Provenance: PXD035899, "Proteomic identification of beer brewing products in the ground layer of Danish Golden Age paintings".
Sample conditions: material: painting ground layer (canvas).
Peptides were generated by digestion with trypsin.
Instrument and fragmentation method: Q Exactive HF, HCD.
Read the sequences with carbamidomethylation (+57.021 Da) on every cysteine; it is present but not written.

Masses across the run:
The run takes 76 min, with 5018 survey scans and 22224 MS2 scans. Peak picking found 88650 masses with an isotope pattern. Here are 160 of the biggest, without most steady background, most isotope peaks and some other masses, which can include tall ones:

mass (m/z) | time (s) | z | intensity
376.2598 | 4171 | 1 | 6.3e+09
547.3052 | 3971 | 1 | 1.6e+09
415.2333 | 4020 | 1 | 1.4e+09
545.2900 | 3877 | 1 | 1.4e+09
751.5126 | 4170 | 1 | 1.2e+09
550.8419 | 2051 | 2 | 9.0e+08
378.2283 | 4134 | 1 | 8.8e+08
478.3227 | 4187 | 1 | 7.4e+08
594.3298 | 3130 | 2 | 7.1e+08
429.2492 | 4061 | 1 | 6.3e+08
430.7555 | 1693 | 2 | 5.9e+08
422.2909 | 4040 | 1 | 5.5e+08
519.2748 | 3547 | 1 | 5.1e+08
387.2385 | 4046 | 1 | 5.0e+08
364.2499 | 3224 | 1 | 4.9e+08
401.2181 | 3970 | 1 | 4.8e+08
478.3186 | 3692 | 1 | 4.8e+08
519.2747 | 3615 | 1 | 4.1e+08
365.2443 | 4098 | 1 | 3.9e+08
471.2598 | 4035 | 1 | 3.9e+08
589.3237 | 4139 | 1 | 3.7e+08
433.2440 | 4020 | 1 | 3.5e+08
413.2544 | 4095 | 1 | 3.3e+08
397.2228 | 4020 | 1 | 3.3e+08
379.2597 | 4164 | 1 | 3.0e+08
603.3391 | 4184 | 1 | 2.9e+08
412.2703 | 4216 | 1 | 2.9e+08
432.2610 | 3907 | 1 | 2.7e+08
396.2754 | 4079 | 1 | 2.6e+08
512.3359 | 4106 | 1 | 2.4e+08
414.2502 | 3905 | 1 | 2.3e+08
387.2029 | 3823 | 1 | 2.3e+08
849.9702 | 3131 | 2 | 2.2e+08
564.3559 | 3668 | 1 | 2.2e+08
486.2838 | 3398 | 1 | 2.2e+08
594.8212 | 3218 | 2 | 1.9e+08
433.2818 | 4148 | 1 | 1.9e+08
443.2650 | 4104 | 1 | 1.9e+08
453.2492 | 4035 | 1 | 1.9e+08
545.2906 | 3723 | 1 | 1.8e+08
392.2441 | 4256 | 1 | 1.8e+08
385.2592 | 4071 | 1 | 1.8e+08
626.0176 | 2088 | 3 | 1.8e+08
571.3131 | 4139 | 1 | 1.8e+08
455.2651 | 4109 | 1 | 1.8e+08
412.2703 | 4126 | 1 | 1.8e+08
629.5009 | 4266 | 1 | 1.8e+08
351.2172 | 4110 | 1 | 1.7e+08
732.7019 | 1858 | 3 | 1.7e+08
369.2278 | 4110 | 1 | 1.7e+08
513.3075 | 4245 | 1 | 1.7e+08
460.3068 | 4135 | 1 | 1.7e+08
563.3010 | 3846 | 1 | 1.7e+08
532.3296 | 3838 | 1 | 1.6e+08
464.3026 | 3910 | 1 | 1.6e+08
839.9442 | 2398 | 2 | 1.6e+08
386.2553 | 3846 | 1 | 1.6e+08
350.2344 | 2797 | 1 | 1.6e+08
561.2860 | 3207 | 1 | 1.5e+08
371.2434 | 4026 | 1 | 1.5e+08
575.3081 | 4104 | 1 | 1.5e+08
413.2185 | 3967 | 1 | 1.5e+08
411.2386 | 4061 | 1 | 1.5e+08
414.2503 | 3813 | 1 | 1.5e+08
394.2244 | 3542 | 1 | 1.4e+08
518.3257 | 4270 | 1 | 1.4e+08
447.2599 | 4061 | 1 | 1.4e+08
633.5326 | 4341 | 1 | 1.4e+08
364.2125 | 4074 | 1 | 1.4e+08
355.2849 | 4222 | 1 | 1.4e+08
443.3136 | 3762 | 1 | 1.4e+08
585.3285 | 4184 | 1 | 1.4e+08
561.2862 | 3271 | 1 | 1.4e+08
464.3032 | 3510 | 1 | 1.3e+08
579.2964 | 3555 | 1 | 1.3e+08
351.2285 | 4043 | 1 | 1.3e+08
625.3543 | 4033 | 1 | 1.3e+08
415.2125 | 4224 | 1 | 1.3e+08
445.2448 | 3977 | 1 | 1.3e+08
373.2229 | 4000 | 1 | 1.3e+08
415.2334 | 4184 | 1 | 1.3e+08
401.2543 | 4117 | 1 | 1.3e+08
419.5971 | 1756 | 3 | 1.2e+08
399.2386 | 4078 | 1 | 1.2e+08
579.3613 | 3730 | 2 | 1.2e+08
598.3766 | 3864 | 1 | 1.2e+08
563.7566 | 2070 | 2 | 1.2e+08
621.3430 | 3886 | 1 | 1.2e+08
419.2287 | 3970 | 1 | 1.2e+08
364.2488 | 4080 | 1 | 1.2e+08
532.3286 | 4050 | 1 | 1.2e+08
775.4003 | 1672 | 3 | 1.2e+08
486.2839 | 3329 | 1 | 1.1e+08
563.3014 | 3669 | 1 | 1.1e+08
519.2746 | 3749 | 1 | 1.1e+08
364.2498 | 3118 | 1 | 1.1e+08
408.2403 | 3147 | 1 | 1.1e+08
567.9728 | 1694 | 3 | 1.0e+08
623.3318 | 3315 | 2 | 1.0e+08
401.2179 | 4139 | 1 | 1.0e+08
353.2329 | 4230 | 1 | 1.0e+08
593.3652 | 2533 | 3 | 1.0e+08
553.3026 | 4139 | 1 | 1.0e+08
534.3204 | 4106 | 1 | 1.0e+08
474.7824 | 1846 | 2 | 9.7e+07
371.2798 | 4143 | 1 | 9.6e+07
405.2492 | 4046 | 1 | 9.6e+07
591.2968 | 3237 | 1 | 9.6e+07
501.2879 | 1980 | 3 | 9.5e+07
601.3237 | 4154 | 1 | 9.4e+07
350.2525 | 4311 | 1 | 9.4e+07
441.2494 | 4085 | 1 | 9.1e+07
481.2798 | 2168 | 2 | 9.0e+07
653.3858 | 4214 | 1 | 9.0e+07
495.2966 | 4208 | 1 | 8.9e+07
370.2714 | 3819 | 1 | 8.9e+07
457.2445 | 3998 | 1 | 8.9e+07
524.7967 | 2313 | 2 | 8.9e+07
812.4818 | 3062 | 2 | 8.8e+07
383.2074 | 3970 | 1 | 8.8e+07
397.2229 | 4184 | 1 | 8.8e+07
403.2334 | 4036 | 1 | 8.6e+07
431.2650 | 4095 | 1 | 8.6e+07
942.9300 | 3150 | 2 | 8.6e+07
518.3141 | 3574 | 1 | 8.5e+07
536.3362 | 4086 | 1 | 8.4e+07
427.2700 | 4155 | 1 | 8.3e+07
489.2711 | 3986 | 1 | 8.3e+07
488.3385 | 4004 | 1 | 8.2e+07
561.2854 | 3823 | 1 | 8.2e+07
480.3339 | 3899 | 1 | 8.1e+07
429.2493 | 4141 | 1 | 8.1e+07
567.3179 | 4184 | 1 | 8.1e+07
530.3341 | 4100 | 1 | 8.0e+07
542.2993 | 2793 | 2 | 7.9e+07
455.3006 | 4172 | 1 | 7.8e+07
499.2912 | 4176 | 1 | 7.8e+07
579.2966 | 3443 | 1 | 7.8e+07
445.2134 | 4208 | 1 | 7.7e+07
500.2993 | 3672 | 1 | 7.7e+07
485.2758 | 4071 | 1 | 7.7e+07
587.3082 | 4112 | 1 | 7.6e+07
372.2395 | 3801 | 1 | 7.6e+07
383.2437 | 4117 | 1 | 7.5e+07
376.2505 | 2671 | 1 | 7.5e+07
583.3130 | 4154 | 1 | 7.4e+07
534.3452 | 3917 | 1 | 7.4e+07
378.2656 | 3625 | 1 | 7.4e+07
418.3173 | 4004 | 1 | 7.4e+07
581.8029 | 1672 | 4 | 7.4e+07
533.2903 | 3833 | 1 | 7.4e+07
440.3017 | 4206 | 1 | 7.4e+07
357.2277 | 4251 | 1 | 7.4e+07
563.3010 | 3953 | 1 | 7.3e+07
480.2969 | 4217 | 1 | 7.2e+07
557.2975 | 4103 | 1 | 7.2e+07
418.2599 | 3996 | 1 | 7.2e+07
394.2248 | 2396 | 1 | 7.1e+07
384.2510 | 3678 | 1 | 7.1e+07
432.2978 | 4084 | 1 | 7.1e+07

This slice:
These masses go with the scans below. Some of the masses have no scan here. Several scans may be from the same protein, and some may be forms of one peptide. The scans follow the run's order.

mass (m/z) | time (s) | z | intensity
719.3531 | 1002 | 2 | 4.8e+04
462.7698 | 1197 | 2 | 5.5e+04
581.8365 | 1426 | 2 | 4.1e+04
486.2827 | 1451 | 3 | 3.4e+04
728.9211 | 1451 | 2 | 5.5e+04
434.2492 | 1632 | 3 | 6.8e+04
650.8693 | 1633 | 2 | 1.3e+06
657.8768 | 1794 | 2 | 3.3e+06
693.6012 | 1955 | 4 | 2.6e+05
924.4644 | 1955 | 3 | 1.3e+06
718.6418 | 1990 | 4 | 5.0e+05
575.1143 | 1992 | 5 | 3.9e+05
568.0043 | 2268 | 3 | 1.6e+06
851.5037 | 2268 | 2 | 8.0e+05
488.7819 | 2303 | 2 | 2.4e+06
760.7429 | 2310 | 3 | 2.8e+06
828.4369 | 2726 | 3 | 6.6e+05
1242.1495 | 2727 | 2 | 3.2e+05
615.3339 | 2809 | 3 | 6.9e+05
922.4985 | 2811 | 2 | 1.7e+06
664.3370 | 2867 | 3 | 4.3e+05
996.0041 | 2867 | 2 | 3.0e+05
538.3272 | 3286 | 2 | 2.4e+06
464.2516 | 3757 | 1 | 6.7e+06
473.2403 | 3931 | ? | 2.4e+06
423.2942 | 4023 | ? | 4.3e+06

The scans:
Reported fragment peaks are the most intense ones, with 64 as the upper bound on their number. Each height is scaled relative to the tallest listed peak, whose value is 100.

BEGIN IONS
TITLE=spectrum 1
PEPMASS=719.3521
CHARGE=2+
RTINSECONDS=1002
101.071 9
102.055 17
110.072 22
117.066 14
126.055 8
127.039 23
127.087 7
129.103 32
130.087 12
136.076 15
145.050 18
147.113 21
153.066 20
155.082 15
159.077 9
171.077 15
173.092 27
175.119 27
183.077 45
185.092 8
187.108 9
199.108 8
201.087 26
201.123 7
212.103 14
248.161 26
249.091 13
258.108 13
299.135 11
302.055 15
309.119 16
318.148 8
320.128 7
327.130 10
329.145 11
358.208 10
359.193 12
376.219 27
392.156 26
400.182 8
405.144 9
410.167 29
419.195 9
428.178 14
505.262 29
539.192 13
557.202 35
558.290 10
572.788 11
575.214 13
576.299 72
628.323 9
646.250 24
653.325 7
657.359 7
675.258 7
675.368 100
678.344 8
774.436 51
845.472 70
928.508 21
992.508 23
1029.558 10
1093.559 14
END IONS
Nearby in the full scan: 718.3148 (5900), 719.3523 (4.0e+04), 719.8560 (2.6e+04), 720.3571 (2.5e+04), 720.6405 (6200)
Peak assignments: y1 (147.113) | y2 (248.161) | y3 (376.219) | y4 (505.262) | y5 (576.299) | y6 (675.368) | y7 (774.436) | y8 (845.472) | y9 (992.508) | y10 (1093.559) | b2 (201.087) | b3 (258.108) | y1-H2O (129.103) | y1-NH3 (130.087) | y3-H2O (358.208) | y3-NH3 (359.193) | y5-H2O (558.290) | y6-H2O (657.359) | y9-CH4SO (928.508) | y10-CH4SO (1029.558) | b2-H2O (183.077) | b4-H2O (327.130) | b5-H2O (428.178) | b6-H2O (575.214) | b7-H2O (646.250) | a1 (102.055) | a2 (173.092) | int TM[+15.9949] (249.091) | int M[+15.9949]AV (318.148) | int TM[+15.9949]A (320.128) | int AEQ (329.145) | int TM[+15.9949]AV (419.195) | Q immonium (101.071)
First choice: EAGSTM[+15.9949]AVVAEQTK - 99%
Source protein: Triosephosphate isomerase, cytosolic (tpis, Q9FS79, Triticum aestivum)

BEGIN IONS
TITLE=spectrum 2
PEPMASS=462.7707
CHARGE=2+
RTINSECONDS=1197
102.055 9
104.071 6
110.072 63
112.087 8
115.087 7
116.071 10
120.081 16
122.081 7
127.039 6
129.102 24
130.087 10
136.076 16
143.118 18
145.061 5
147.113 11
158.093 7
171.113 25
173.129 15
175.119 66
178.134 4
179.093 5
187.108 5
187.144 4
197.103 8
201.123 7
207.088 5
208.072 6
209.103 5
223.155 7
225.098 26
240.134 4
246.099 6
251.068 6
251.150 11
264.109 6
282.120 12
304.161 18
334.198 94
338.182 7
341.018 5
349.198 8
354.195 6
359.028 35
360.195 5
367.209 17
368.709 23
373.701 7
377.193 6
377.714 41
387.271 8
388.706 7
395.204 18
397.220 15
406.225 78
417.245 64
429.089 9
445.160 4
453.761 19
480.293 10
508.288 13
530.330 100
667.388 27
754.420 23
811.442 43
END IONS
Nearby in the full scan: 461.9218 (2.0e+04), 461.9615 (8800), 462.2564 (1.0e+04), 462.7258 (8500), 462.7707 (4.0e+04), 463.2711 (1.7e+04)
Peak assignments: y1 (175.119) | y3 (417.245) | y4 (530.330) | y5 (667.388) | y5++ (334.198) | b2 (201.123) | b4 (395.204) | b5 (508.288) | y1-NH3 (158.093) | y6-NH3++ (354.195) | b3-H2O (240.134) | b4-H2O (377.193) | a2 (173.129) | a4 (367.209) | a5 (480.293) | precursor-H2O++ (453.761) | int HI-CO (223.155) | int HI (251.150) | E immonium (102.055) | H immonium (110.072) | R-NH3 immonium (112.087)
First choice: VTGHIEIR - 70%; other - 30%
Source protein: MDR-like ABC transporter (LOC123157969, A0A3B6SDZ1, Triticum aestivum), if the peptide is right

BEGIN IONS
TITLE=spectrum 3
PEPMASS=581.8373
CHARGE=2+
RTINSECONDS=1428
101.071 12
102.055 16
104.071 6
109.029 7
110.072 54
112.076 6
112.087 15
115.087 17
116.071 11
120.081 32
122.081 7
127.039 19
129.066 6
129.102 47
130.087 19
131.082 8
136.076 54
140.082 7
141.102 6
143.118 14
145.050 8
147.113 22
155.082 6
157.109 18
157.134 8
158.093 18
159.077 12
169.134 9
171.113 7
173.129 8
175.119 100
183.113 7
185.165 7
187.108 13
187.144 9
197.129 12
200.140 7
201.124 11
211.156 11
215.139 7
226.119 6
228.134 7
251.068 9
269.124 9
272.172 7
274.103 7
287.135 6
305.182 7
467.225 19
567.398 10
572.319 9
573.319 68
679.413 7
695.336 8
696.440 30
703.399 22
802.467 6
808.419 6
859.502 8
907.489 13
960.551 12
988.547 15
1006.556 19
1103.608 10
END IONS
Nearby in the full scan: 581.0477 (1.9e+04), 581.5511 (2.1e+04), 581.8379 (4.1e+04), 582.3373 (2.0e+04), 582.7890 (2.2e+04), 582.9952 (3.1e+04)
Peak assignments: y1 (175.119) | y3 (467.225) | y5 (695.336) | y6 (808.419) | y7 (907.489) | y8 (1006.556) | b5 (567.398) | b6 (696.440) | b7 (859.502) | b8 (988.547) | y1-H2O (157.109) | y1-NH3 (158.093) | y2-NH3 (287.135) | b6-NH3 (679.413) | a8 (960.551) | precursor-NH3++ (573.319) | E immonium (102.055) | R-NH3 immonium (112.087) | Y immonium (136.076)
First choice: RVVIVEYER - 99%
Source protein: TMEM205-like domain-containing protein (LOC123041413, A0A3B6C7C1, Triticum aestivum)

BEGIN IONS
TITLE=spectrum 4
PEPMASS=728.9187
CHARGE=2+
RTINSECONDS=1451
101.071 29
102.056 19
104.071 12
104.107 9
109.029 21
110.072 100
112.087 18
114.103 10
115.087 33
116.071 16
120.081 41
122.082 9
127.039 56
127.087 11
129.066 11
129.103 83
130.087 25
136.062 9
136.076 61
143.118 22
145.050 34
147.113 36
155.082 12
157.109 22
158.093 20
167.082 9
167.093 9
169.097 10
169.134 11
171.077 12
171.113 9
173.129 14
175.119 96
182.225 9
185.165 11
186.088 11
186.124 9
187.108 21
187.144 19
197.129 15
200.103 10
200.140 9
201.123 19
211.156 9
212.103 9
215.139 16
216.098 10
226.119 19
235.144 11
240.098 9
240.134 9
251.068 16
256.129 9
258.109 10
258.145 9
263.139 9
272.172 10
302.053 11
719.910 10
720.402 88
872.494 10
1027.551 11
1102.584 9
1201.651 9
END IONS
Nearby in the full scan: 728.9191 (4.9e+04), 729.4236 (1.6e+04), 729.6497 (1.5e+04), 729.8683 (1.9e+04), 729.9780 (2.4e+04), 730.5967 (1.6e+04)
Peak assignments: y1 (175.119) | y9 (872.494) | y11 (1102.584) | y12 (1201.651) | b10 (1027.551) | y1-H2O (157.109) | y1-NH3 (158.093) | precursor-H2O++ (719.910) | precursor-NH3++ (720.402) | Q immonium (101.071) | E immonium (102.056) | R-NH3 immonium (112.087)
First choice: RVVTESVAGQVVGR - 90%
Source protein: SMP domain-containing protein (CFC21_067641, A0A9R1KNZ0, Triticum aestivum)

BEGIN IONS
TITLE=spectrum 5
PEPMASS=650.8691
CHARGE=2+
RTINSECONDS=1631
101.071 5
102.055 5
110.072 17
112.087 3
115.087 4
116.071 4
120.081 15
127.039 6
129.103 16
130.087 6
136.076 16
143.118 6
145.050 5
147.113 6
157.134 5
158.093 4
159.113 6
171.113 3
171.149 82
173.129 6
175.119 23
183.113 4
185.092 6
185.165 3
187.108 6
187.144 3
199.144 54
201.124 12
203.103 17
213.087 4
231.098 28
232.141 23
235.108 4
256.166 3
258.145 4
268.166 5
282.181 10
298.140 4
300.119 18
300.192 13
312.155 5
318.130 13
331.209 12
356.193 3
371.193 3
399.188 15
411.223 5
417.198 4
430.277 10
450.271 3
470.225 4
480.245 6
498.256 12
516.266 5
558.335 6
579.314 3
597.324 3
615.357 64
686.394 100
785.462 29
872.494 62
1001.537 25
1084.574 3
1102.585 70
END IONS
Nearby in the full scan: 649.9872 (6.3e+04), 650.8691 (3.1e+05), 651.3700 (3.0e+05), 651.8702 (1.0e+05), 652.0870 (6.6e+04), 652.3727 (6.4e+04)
Relative to scan 4, this peptide measures about 156.10 Da lighter. Recurring here: that scan's y1, y9 and y11.
Peak assignments: y1 (175.119) | y2 (232.141) | y3 (331.209) | y4 (430.277) | y5 (558.335) | y6 (615.357) | y7 (686.394) | y8 (785.462) | y9 (872.494) | y10 (1001.537) | y11 (1102.585) | b2 (199.144) | b3 (300.192) | b5 (516.266) | y1-NH3 (158.093) | y11-H2O (1084.574) | b3-H2O (282.181) | b4-H2O (411.223) | b5-H2O (498.256) | b6-H2O (597.324) | a2 (171.149) | int VA-CO (143.118) | int SV-CO (159.113) | int VA (171.113) | int VT-CO (173.129) | int VT-H2O (183.113) | int SV (187.108) | int VT (201.124) | int TE-CO (203.103) | int TE-H2O (213.087) | int TE (231.098) | int VVG (256.166) | int SVA (258.145) | int TES-H2O (300.119) | int TES (318.130) | int VAGQ (356.193) | int VTES (417.198) | Q immonium (101.071) | E immonium (102.055) | R-NH3 immonium (112.087)
First choice: VVTESVAGQVVGR - 99%
Source protein: SMP domain-containing protein (CFC21_067641, A0A9R1KNZ0, Triticum aestivum)

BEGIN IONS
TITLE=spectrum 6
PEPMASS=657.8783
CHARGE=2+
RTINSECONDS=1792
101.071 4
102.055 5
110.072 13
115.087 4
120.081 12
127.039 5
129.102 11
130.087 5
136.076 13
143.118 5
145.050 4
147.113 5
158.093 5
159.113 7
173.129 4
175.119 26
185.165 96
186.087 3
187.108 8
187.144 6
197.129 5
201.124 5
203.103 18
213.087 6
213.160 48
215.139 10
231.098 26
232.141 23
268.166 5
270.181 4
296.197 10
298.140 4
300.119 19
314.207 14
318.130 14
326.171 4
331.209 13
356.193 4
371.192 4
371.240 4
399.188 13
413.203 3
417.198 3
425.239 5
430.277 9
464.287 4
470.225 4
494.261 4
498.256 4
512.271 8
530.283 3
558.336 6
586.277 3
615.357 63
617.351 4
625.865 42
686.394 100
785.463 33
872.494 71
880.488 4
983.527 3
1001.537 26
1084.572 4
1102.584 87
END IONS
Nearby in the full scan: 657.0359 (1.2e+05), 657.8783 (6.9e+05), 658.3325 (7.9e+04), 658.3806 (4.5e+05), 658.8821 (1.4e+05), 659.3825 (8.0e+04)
Peak assignments: y1 (175.119) | y2 (232.141) | y3 (331.209) | y4 (430.277) | y5 (558.336) | y6 (615.357) | y7 (686.394) | y8 (785.463) | y9 (872.494) | y10 (1001.537) | y11 (1102.584) | b2 (213.160) | b3 (314.207) | b5 (530.283) | y1-NH3 (158.093) | y10-H2O (983.527) | y11-H2O (1084.572) | b3-H2O (296.197) | b4-H2O (425.239) | b5-H2O (512.271) | a2 (185.165) | int SV-CO (159.113) | int GQ (186.087) | int SV (187.108) | int IT-CO (187.144) | int IT-H2O (197.129) | int TE-CO (203.103) | int TE-H2O (213.087) | int IT (215.139) | int TE (231.098) | int TES-H2O (300.119) | int TES (318.130) | int VAGQ (356.193) | int TESV (417.198) | Q immonium (101.071) | E immonium (102.055)
First choice: VITESVAGQVVGR - 99%
Source protein: a variant or close relative of SMP domain-containing protein (CFC21_067641, A0A9R1KNZ0, Triticum aestivum)

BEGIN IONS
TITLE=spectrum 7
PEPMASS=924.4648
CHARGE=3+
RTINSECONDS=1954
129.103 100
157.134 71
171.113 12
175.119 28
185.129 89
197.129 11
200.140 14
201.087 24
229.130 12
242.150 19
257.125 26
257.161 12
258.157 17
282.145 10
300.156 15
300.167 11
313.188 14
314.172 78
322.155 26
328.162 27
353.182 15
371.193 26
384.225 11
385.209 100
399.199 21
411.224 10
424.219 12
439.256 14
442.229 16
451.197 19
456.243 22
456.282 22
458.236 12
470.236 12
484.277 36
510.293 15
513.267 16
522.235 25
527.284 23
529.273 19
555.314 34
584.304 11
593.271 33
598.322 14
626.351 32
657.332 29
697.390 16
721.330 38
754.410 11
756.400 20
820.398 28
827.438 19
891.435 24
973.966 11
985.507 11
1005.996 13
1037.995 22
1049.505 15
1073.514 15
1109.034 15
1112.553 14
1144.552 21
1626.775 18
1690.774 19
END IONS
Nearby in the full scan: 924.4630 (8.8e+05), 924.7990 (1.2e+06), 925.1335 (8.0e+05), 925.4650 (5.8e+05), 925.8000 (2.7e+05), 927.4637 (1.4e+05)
Peak assignments: y1 (175.119) | y2 (322.155) | y3 (451.197) | y4 (522.235) | y5 (593.271) | y6 (721.330) | y7 (820.398) | y8 (891.435) | y10 (1049.505) | y16 (1690.774) | y19++ (973.966) | y21++ (1037.995) | y22++ (1073.514) | y23++ (1109.034) | y24++ (1144.552) | b2 (185.129) | b3 (314.172) | b4 (385.209) | b5 (484.277) | b6 (555.314) | b7 (626.351) | b8 (697.390) | b9 (754.410) | y2-CH4SO (258.157) | y4-CH4SO (458.236) | y5-CH4SO (529.273) | y6-CH4SO (657.332) | y7-CH4SO (756.400) | y8-CH4SO (827.438) | y10-CH4SO (985.507) | y16-CH4SO (1626.775) | y21-CH4SO++ (1005.996) | y24-CH4SO++ (1112.553) | a2 (157.134) | a5 (456.282) | int AV (171.113) | int PV (197.129) | int AK (200.140) | int EA (201.087) | int AVA (242.150) | int AGAG (257.125) | int GAK (257.161) | int EAV-H2O (282.145) | int EAV (300.156) | int AVAA (313.188) | int EAVA (371.193)
First choice: ALEAVAAAGAGAKPVDQSDSAAVQAAEM[+15.9949]R - 99%
Source protein: SMP domain-containing protein (CFC21_067641, A0A9R1KNZ0, Triticum aestivum)

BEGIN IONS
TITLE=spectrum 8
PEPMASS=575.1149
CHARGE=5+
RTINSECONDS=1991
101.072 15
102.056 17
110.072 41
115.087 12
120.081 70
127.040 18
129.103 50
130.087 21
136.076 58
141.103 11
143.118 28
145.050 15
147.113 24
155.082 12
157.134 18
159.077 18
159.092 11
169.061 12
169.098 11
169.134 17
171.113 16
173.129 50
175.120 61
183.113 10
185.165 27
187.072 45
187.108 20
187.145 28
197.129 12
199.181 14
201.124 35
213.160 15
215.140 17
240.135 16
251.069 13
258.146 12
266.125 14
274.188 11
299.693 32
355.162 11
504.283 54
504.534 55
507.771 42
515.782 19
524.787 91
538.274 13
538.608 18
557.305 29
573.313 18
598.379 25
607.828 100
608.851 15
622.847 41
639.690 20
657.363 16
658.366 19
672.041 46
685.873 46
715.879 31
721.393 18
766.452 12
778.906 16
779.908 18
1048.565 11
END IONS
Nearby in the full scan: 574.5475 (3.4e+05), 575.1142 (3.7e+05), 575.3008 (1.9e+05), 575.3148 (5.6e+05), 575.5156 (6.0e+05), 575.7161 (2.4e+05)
Peak assignments: y1 (175.120) | y3+++ (130.087) | y5 (598.379) | y5++ (299.693) | y9++ (507.771) | y10++ (557.305) | y11++ (607.828) | y12++ (657.363) | y13++ (685.873) | y14++ (721.393) | y15++ (778.906) | b3 (266.125) | b11 (1048.565) | b11++ (524.787) | b12++ (573.313) | b13++ (622.847) | b14++ (658.366) | b15++ (715.879) | b17++ (779.908) | b11-H2O++ (515.782) | a2 (101.072) | int VA-CO (143.118) | int GP (155.082) | int TG (159.077) | int PV-CO (169.134) | int VA (171.113) | int VT-CO (173.129) | int VT-H2O (183.113) | int AD (187.072) | int LT-CO (187.145) | int PV (197.129) | int VT (201.124) | int LT (215.140) | int GVT-H2O (240.135) | int GVT (258.146) | E immonium (102.056) | H immonium (110.072)
First choice: AGHVGR[+14.0157]GQLTGPVADAGVTVTEADLPGRR - 80%; other - 20%
Source protein: SMP domain-containing protein (CFC21_067641, A0A9R1KNZ0, Triticum aestivum), if the peptide is right

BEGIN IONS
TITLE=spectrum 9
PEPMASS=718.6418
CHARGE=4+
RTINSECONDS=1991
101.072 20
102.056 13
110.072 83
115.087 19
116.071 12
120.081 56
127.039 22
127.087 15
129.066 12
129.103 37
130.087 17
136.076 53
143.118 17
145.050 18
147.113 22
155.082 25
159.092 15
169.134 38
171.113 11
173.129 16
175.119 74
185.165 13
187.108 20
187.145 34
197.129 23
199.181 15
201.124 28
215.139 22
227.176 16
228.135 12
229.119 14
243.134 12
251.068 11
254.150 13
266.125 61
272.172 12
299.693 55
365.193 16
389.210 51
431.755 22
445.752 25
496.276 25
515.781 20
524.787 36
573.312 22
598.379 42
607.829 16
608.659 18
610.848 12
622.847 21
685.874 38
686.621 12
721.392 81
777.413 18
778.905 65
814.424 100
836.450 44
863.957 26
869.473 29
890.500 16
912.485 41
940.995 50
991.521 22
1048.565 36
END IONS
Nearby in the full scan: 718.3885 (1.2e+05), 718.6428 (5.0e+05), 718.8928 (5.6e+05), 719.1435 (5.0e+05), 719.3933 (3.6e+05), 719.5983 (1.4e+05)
Peak assignments: y1 (175.119) | y3+++ (130.087) | y5 (598.379) | y5++ (299.693) | y11++ (607.829) | y13++ (685.874) | y14++ (721.392) | y15++ (778.905) | y16++ (814.424) | y17++ (863.957) | y18++ (912.485) | y18+++ (608.659) | y19++ (940.995) | y20++ (991.521) | y25+++ (836.450) | y26+++ (869.473) | y27++++ (686.621) | b2 (129.066) | b3 (266.125) | b4 (365.193) | b8 (777.413) | b8++ (389.210) | b9 (890.500) | b9++ (445.752) | b10++ (496.276) | b11 (1048.565) | b11++ (524.787) | b12++ (573.312) | b13++ (622.847) | b11-H2O++ (515.781) | a2 (101.072) | int GP-CO (127.087) | int VA-CO (143.118) | int GP (155.082) | int PV-CO (169.134) | int VA (171.113) | int VT-CO (173.129) | int LT-CO (187.145) | int PV (197.129) | int VT (201.124) | int LT (215.139) | int AGV (228.135) | int DL (229.119) | int GPV (254.150) | E immonium (102.056) | H immonium (110.072)
First choice: AGHVGR[+14.0157]GQLTGPVADAGVTVTEADLPGRR - 85%; other - 15%
Source protein: SMP domain-containing protein (CFC21_067641, A0A9R1KNZ0, Triticum aestivum)

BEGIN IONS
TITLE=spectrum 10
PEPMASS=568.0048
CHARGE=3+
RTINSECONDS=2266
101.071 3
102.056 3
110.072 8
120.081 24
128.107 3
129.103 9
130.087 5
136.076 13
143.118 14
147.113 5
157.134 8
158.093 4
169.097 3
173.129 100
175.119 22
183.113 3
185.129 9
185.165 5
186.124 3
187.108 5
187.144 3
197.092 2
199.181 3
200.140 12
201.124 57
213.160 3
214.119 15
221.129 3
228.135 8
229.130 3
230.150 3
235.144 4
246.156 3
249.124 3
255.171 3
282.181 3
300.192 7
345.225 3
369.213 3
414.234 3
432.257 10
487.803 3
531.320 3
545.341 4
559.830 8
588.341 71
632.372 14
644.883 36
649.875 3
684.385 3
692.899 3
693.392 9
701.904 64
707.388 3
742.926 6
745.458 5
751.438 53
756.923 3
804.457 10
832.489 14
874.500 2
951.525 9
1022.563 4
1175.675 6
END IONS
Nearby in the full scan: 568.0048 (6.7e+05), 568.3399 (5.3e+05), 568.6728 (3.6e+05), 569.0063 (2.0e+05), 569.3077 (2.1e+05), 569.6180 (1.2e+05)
Peak assignments: y1 (175.119) | y2 (246.156) | y3 (345.225) | y4 (432.257) | y5 (545.341) | y6 (632.372) | y7 (745.458) | y8 (832.489) | y9++ (487.803) | y10++ (531.320) | y11++ (559.830) | y12 (1175.675) | y12++ (588.341) | y13++ (644.883) | y14++ (701.904) | y15++ (751.438) | b2 (201.124) | b3 (300.192) | b4 (414.234) | y1-NH3 (158.093) | y2-NH3 (229.130) | y14-H2O++ (692.899) | y14-NH3++ (693.392) | y15-NH3++ (742.926) | b2-H2O (183.113) | b3-H2O (282.181) | a2 (173.129) | int SV-H2O (169.097) | int LV-CO (185.165) | int VN-CO (186.124) | int SV (187.108) | int NL-CO (200.140) | int LV (213.160) | int VN (214.119) | int NL (228.135) | int SK[+14.0157] (230.150)
First choice: SLVNLGGSK[+14.0157]SISISVAR - 90%
Source protein: Keratin, type II cytoskeletal 1 (KRT1, P04264, Homo sapiens) (or a close relative), a common contaminant

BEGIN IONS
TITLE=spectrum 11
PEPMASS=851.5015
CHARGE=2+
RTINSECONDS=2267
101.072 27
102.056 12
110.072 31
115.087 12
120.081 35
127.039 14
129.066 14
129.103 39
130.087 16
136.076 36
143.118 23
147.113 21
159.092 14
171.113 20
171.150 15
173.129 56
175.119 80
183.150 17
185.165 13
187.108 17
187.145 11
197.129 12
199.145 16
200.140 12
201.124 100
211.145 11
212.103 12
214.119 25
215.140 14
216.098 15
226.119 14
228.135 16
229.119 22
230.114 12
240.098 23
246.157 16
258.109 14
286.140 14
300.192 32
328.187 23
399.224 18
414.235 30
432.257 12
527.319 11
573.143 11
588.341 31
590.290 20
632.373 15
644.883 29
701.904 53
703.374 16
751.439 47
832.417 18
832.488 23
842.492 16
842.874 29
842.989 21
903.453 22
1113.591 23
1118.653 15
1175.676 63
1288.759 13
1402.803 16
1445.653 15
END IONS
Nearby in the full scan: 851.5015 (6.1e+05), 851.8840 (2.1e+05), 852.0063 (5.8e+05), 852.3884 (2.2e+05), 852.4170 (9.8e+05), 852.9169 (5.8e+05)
The same neutral mass as scan 10, in a different charge state and at about the same time. The peaks in common include scan 10's y4, y6, y8, y12, y12++, y13++, y14++ and y15++.
Peak assignments: y1 (175.119) | y2 (246.157) | y4 (432.257) | y6 (632.373) | y8 (832.488) | y11 (1118.653) | y12 (1175.676) | y12++ (588.341) | y13 (1288.759) | y13++ (644.883) | y14 (1402.803) | y14++ (701.904) | y15++ (751.439) | b2 (201.124) | b3 (300.192) | b4 (414.235) | b5 (527.319) | a2 (173.129) | precursor-H2O++ (842.492) | precursor-NH3++ (842.989) | int LG-CO (143.118) | int LG (171.113) | int SV (187.108) | int NL-CO (200.140) | int VN (214.119) | int NL (228.135)
First choice: SLVNLGGSK[+14.0157]SISISVAR - 85%; other - 15%
Source protein: Keratin, type II cytoskeletal 1 (KRT1, P04264, Homo sapiens) (or a close relative), a common contaminant

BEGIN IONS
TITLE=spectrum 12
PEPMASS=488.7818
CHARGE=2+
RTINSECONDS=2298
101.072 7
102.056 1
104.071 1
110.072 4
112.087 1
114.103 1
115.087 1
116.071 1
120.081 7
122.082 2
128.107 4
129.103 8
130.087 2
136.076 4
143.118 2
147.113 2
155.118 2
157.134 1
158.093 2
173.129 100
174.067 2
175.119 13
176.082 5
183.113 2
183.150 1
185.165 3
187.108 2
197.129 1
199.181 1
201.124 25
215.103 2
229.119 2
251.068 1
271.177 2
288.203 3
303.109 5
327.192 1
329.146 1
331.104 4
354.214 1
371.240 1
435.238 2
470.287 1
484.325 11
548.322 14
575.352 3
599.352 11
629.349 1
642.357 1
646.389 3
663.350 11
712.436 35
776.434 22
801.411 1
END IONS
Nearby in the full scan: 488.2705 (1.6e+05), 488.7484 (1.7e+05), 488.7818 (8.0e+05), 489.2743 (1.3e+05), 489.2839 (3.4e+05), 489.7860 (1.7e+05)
Peak assignments: y1 (175.119) | y2 (288.203) | y4 (548.322) | y5 (663.350) | y6 (776.434) | b2 (201.124) | y1-NH3 (158.093) | y2-NH3 (271.177) | y4-CH4SO (484.325) | y5-CH4SO (599.352) | y6-CH4SO (712.436) | b2-H2O (183.113) | a2 (173.129) | int LD (229.119) | R-NH3 immonium (112.087)
First choice: TVLDM[+15.9949]LIR - 99%
Source protein: Radial spoke head protein 3 homolog (RSPH3, A8E4N3, Bos taurus)

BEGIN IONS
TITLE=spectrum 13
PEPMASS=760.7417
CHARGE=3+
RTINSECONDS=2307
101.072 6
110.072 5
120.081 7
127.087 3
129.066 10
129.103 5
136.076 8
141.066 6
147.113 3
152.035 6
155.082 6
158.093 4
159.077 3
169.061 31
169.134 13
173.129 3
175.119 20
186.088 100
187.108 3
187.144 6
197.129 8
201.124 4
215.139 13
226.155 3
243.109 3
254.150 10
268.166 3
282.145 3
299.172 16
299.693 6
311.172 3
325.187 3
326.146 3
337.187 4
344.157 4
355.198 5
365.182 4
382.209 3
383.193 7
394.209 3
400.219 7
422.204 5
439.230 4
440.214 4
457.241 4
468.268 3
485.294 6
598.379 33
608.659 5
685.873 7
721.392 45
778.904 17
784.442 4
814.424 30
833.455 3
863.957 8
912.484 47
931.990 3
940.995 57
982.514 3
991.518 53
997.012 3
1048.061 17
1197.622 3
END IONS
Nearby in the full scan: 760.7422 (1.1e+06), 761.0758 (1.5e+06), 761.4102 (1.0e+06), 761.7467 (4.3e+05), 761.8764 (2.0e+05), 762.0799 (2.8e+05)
Relative to scan 9, the neutral mass is about 591.33 Da lighter. The peaks in common include that scan's y13++, y14++, y15++, y16++, y17++, y18++, y19++ and y20++. Shifted by that mass: that scan's b9 to 299.172 (b3 here), b11 to 457.241 (b5 here).
Peak assignments: y1 (175.119) | y4 (485.294) | y5 (598.379) | y5++ (299.693) | y7 (784.442) | y13++ (685.873) | y14++ (721.392) | y15++ (778.904) | y16++ (814.424) | y17++ (863.957) | y18++ (912.484) | y19++ (940.995) | y20++ (991.518) | y21++ (1048.061) | b2 (186.088) | b3 (299.172) | b4 (400.219) | b5 (457.241) | y4-NH3 (468.268) | y11-NH3 (1197.622) | y19-H2O++ (931.990) | y20-H2O++ (982.514) | b2-NH3 (169.061) | b3-NH3 (282.145) | b4-H2O (382.209) | b4-NH3 (383.193) | b5-H2O (439.230) | b5-NH3 (440.214) | a2 (158.093) | int GP-CO (127.087) | int AG (129.066) | int TG-H2O (141.066) | int GP (155.082) | int TG (159.077) | int PV-CO (169.134) | int VT-CO (173.129) | int LT-CO (187.144) | int PV (197.129) | int VT (201.124) | int LT (215.139) | int GPV (254.150) | int PVA (268.166) | int GPVA (325.187) | int TGPV (355.198) | Q immonium (101.072)
First choice: GQLTGPVADAGVTVTEADLPGRR - 99%
Source protein: SMP domain-containing protein (CFC21_067641, A0A9R1KNZ0, Triticum aestivum)

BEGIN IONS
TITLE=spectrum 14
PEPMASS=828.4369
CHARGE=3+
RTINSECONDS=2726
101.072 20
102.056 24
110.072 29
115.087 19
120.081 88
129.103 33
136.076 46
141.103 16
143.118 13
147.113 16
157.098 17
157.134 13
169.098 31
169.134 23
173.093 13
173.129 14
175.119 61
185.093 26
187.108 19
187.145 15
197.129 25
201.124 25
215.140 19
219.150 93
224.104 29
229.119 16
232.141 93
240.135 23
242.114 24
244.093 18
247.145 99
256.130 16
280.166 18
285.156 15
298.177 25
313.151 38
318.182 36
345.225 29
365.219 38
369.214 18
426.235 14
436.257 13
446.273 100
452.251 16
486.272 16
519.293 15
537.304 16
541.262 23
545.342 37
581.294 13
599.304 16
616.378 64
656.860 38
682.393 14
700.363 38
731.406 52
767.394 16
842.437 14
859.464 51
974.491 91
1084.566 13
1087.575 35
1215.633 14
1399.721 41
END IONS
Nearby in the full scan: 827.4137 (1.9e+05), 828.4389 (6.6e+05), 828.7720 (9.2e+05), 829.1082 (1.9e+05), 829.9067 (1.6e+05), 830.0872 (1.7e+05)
Peak assignments: y1 (175.119) | y2 (232.141) | y3 (345.225) | y4 (446.273) | y5 (545.342) | y6 (616.378) | y7 (731.406) | y8 (859.464) | y9 (974.491) | y10 (1087.575) | y12 (1215.633) | y14 (1399.721) | y14++ (700.363) | b2 (247.145) | b3 (318.182) | b5 (486.272) | b7 (682.393) | b11 (1084.566) | y8-NH3 (842.437) | a2 (219.150) | int AP-CO (141.103) | int PS-CO (157.098) | int AP (169.098) | int PV-CO (169.134) | int TA (173.093) | int VT-CO (173.129) | int PS (185.093) | int TI-CO (187.145) | int PV (197.129) | int VT (201.124) | int TI (215.140) | int PSG-H2O (224.104) | int LD (229.119) | int APA (240.135) | int PSG (242.114) | int DQ (244.093) | int PVT-H2O (280.166) | int PVT (298.177) | int PSGA (313.151) | int PAPV (365.219) | int APVT (369.214) | int PSGAL (426.235) | int PAPVTA (537.304) | int PSGALD (541.262) | int PVTATE (599.304) | Q immonium (101.072) | E immonium (102.056) | F immonium (120.081)
First choice: FVAPAPVTATEPSGALDQDAVTIGR - 99%
Source protein: a variant or close relative of SMP domain-containing protein (CFC21_067641, A0A9R1KNZ0, Triticum aestivum)

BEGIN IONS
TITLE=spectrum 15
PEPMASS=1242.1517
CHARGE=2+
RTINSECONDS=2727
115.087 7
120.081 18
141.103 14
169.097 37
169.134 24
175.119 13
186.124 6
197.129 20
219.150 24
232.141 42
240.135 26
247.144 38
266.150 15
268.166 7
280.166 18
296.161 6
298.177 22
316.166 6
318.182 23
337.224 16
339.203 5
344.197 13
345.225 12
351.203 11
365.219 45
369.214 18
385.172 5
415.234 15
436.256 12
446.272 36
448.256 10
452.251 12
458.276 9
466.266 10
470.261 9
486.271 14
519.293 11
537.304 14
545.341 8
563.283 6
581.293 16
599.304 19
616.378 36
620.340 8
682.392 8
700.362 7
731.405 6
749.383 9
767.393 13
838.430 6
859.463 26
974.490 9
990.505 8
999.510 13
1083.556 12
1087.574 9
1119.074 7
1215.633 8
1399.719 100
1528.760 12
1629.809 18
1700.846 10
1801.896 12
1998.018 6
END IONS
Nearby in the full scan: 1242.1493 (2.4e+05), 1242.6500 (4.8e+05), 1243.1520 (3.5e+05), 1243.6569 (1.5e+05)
Same neutral mass as scan 14, at another charge and at about the same time. The peaks in common include that scan's y6, y7, y8, y9, y10, y12, y14 and y14++.
Peak assignments: y1 (175.119) | y2 (232.141) | y3 (345.225) | y4 (446.272) | y5 (545.341) | y6 (616.378) | y7 (731.405) | y8 (859.463) | y9 (974.490) | y10 (1087.574) | y12 (1215.633) | y14 (1399.719) | y14++ (700.362) | y15 (1528.760) | y16 (1629.809) | y17 (1700.846) | y18 (1801.896) | y20 (1998.018) | y20++ (999.510) | y22++ (1083.556) | y23++ (1119.074) | b2 (247.144) | b3 (318.182) | b4 (415.234) | b5 (486.271) | b7 (682.392) | y20-H2O++ (990.505) | a2 (219.150) | a5 (458.276) | int AP-CO (141.103) | int AP (169.097) | int PV-CO (169.134) | int PV (197.129) | int APA (240.135) | int PAP (266.150) | int VAP (268.166) | int PVT-H2O (280.166) | int PVT (298.177) | int VAPA (339.203) | int PAPV (365.219) | int APVT (369.214) | int PAPVT (466.266) | int PVTAT (470.261) | int PAPVTA (537.304) | int PVTATE (599.304) | F immonium (120.081)
First choice: FVAPAPVTATEPSGALDQDAVTIGR - 99%
Source protein: a variant or close relative of SMP domain-containing protein (CFC21_067641, A0A9R1KNZ0, Triticum aestivum)

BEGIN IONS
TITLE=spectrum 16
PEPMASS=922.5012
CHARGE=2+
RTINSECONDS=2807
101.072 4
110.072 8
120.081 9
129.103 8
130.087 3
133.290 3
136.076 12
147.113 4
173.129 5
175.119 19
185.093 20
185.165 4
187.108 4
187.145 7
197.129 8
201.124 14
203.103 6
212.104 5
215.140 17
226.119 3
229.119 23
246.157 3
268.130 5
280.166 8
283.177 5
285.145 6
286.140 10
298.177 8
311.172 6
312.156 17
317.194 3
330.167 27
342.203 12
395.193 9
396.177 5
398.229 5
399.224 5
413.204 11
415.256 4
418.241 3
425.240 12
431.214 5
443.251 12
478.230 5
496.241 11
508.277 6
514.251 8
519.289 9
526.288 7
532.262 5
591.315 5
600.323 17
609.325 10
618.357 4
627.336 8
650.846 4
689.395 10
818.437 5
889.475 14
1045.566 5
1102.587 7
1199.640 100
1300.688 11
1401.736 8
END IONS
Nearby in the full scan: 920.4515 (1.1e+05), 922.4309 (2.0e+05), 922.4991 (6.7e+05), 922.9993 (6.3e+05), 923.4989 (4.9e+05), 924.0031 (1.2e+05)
Peak assignments: y1 (175.119) | y2 (246.157) | y3 (317.194) | y4 (418.241) | y5 (519.289) | y6 (618.357) | y7 (689.395) | y8 (818.437) | y9 (889.475) | y11 (1045.566) | y12 (1102.587) | y13 (1199.640) | y13++ (600.323) | y14 (1300.688) | y14++ (650.846) | y15 (1401.736) | b2 (229.119) | b3 (342.203) | b4 (443.251) | y13-H2O++ (591.315) | b4-H2O (425.240) | b5-H2O (526.288) | b6-H2O (627.336) | a2 (201.124) | a4 (415.256) | int TT-H2O (185.093) | int LT-CO (187.145) | int LT-H2O (197.129) | int TT (203.103) | int PGG (212.104) | int LT (215.140) | int PGGV (311.172) | int DLT-H2O (312.156) | int DLT (330.167) | int DLTT (431.214)
First choice: LDLTTTPGGVAEAVTTAAR - 99%
Source protein: SMP domain-containing protein (CFC21_067641, A0A9R1KNZ0, Triticum aestivum)

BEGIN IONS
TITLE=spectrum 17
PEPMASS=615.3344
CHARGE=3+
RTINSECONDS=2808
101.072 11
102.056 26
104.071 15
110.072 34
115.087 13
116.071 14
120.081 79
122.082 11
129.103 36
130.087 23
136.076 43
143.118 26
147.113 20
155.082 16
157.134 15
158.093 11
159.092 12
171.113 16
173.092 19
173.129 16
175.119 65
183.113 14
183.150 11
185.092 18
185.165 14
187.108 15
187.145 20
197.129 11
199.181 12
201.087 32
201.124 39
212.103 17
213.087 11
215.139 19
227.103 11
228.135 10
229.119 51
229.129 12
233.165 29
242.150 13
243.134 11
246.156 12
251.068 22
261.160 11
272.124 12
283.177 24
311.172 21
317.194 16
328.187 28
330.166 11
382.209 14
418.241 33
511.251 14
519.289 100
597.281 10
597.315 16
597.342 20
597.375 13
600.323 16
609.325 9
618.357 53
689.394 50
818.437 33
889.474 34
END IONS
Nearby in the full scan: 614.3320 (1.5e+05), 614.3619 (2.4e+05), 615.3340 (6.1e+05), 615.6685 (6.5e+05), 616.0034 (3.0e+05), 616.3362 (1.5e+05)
Same neutral mass as scan 16, in a different charge state and at about the same time. The peaks in common include scan 16's y3, y4, y5, y6, y7, y8, y9 and y13++.
Peak assignments: y1 (175.119) | y2 (246.156) | y3 (317.194) | y4 (418.241) | y5 (519.289) | y6 (618.357) | y7 (689.394) | y8 (818.437) | y9 (889.474) | y13++ (600.323) | b2 (229.119) | y1-NH3 (158.093) | y2-NH3 (229.129) | a2 (201.124) | precursor-H2O+++ (609.325) | int PGG (212.103) | int GVA (228.135) | int AEA (272.124) | int PGGV (311.172) | int DLT (330.166) | int PGGVA (382.209) | int PGGVAE (511.251) | E immonium (102.056)
First choice: LDLTTTPGGVAEAVTTAAR - 99%
Source protein: SMP domain-containing protein (CFC21_067641, A0A9R1KNZ0, Triticum aestivum)

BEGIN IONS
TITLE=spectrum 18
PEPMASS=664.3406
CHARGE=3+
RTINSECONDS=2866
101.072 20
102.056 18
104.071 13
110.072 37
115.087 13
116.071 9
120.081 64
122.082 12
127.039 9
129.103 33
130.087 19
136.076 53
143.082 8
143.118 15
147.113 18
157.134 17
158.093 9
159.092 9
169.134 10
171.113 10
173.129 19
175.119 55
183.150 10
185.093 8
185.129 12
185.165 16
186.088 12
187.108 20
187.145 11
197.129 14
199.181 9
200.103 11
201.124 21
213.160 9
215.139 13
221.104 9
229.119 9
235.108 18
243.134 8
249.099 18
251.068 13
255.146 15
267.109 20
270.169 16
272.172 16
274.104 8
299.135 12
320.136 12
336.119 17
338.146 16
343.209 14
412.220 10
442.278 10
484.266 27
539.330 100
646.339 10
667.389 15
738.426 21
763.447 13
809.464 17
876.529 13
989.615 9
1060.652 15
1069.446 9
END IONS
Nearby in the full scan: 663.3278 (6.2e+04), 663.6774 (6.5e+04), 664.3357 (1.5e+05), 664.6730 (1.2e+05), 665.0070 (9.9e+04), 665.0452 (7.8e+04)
Peak assignments: y1 (175.119) | y2 (272.172) | y3 (343.209) | y4 (442.278) | y5 (539.330) | y5++ (270.169) | y6 (667.389) | y7 (738.426) | y8 (809.464) | b3 (336.119) | b10 (1069.446) | y1-NH3 (158.093) | y2-NH3 (255.146) | int SGE (274.104) | Q immonium (101.072) | E immonium (102.056) | F immonium (120.081) | Y immonium (136.076)
First choice: YGDVFDVSGELAAQPVAPR - 99%
Source protein: SMP domain-containing protein (CFC21_067641, A0A9R1KNZ0, Triticum aestivum)

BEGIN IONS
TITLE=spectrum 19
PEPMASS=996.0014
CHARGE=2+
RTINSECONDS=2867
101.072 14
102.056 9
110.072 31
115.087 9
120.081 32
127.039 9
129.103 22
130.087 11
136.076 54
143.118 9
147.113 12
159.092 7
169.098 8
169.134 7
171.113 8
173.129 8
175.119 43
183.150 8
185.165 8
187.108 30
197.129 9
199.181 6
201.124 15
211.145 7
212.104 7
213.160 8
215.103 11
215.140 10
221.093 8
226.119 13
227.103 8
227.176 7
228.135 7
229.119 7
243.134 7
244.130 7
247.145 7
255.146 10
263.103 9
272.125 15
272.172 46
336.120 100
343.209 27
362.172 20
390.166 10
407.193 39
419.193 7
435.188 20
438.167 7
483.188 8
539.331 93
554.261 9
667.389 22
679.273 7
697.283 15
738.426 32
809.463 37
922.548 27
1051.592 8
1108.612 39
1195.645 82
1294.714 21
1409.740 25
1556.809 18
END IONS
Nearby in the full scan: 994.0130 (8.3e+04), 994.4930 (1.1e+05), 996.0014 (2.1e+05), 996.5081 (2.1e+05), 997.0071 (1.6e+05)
Same neutral mass as scan 18, in a different charge state and at about the same time. The peaks in common include scan 18's b3, y1, y2, y3, y5, y6, y7 and y8.
Peak assignments: y1 (175.119) | y2 (272.172) | y3 (343.209) | y5 (539.331) | y6 (667.389) | y7 (738.426) | y8 (809.463) | y9 (922.548) | y10 (1051.592) | y11 (1108.612) | y12 (1195.645) | y13 (1294.714) | y14 (1409.740) | y15 (1556.809) | b2 (221.093) | b3 (336.120) | b4 (435.188) | b6 (697.283) | y2-NH3 (255.146) | b6-H2O (679.273) | a4 (407.193) | int VA-CO (143.118) | int AP (169.098) | int PV-CO (169.134) | int VA (171.113) | int VS (187.108) | int PV (197.129) | int DV (215.103) | int EL-CO (215.140) | int QP (226.119) | int EL (243.134) | int VSG (244.130) | int VF (247.145) | int FD (263.103) | int GDV (272.125) | int DVF (362.172) | int GDVF (419.193) | Q immonium (101.072) | E immonium (102.056) | F immonium (120.081) | Y immonium (136.076)
First choice: YGDVFDVSGELAAQPVAPR - 99%
Source protein: SMP domain-containing protein (CFC21_067641, A0A9R1KNZ0, Triticum aestivum)

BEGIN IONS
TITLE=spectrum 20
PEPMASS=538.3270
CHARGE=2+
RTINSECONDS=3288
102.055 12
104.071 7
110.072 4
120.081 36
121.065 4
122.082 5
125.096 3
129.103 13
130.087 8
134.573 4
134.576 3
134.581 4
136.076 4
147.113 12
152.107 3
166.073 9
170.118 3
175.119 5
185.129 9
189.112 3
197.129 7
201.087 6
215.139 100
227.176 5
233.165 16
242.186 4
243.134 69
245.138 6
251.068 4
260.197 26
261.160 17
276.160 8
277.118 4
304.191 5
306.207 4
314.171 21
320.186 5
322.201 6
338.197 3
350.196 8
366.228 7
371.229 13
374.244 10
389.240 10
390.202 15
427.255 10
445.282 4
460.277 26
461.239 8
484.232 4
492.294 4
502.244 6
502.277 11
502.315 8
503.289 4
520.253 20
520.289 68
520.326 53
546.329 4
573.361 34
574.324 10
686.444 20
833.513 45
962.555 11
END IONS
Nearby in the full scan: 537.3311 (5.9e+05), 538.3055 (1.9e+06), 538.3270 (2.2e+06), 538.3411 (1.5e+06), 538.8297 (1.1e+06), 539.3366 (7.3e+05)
Peak assignments: y1 (147.113) | y2 (260.197) | y3 (389.240) | y4 (460.277) | y5 (573.361) | y6 (686.444) | y7 (833.513) | y8 (962.555) | b2 (243.134) | b3 (390.202) | b4 (503.289) | y1-H2O (129.103) | y1-NH3 (130.087) | y2-H2O (242.186) | y3-H2O (371.229) | a2 (215.139) | int LA (185.129) | int AE (201.087) | int LL (227.176) | int FL-CO (233.165) | int FL (261.160) | int EF (277.118) | int LAE (314.171) | int FLL (374.244) | int LLAE (427.255) | int FLLA (445.282) | E immonium (102.055) | F immonium (120.081)
First choice: LEFLLAELK - 99%
Source protein: Acidic ribosomal protein (Q7XYD5, Triticum aestivum)

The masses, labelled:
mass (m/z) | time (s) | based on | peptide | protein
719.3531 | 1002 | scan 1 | EAGSTM[+15.9949]AVVAEQTK | tpis
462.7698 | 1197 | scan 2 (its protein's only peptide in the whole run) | VTGHIEIR (uncertain) | MDR-like ABC transporter (A0A3B6SDZ1), if the peptide is right (rests on one peptide)
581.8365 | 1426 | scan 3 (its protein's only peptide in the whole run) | RVVIVEYER | TMEM205-like domain-containing protein (A0A3B6C7C1) (rests on one peptide)
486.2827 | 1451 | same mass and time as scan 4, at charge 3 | RVVTESVAGQVVGR | SMP domain-containing protein (A0A9R1KNZ0)
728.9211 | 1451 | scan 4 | RVVTESVAGQVVGR | SMP domain-containing protein (A0A9R1KNZ0)
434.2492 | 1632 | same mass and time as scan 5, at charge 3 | VVTESVAGQVVGR | SMP domain-containing protein (A0A9R1KNZ0)
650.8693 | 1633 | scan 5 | VVTESVAGQVVGR | SMP domain-containing protein (A0A9R1KNZ0)
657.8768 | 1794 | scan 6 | VITESVAGQVVGR | a variant or close relative of SMP domain-containing protein (A0A9R1KNZ0)
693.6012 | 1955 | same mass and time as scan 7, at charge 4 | ALEAVAAAGAGAKPVDQSDSAAVQAAEM[+15.9949]R | SMP domain-containing protein (A0A9R1KNZ0)
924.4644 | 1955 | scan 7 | ALEAVAAAGAGAKPVDQSDSAAVQAAEM[+15.9949]R | SMP domain-containing protein (A0A9R1KNZ0)
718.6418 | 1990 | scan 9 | AGHVGR[+14.0157]GQLTGPVADAGVTVTEADLPGRR | SMP domain-containing protein (A0A9R1KNZ0)
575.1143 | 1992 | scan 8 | AGHVGR[+14.0157]GQLTGPVADAGVTVTEADLPGRR (uncertain) | SMP domain-containing protein (A0A9R1KNZ0), if the peptide is right
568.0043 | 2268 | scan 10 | SLVNLGGSK[+14.0157]SISISVAR | KRT1 of Homo sapiens (or a close relative), a contaminant
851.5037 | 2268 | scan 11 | SLVNLGGSK[+14.0157]SISISVAR | KRT1 of Homo sapiens (or a close relative), a contaminant
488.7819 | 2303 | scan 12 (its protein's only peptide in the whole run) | TVLDM[+15.9949]LIR | RSPH3 (rests on one peptide)
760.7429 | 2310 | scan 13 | GQLTGPVADAGVTVTEADLPGRR | SMP domain-containing protein (A0A9R1KNZ0)
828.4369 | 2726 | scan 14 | FVAPAPVTATEPSGALDQDAVTIGR | a variant or close relative of SMP domain-containing protein (A0A9R1KNZ0)
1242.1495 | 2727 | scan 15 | FVAPAPVTATEPSGALDQDAVTIGR | a variant or close relative of SMP domain-containing protein (A0A9R1KNZ0)
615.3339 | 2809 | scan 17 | LDLTTTPGGVAEAVTTAAR | SMP domain-containing protein (A0A9R1KNZ0)
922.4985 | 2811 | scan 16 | LDLTTTPGGVAEAVTTAAR | SMP domain-containing protein (A0A9R1KNZ0)
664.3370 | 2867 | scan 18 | YGDVFDVSGELAAQPVAPR | SMP domain-containing protein (A0A9R1KNZ0)
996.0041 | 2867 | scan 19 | YGDVFDVSGELAAQPVAPR | SMP domain-containing protein (A0A9R1KNZ0)
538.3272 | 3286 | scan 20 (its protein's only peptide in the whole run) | LEFLLAELK | Acidic ribosomal protein (Q7XYD5) (rests on one peptide)
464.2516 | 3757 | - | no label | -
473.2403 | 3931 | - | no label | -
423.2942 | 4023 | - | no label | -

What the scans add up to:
- Scans 4, 5, 6, 7, 9, 13, 14, 15, 16, 17, 18 and 19: 9 peptides of SMP domain-containing protein (CFC21_067641, A0A9R1KNZ0, Triticum aestivum) or of its close relatives. Scan 8 may belong here too.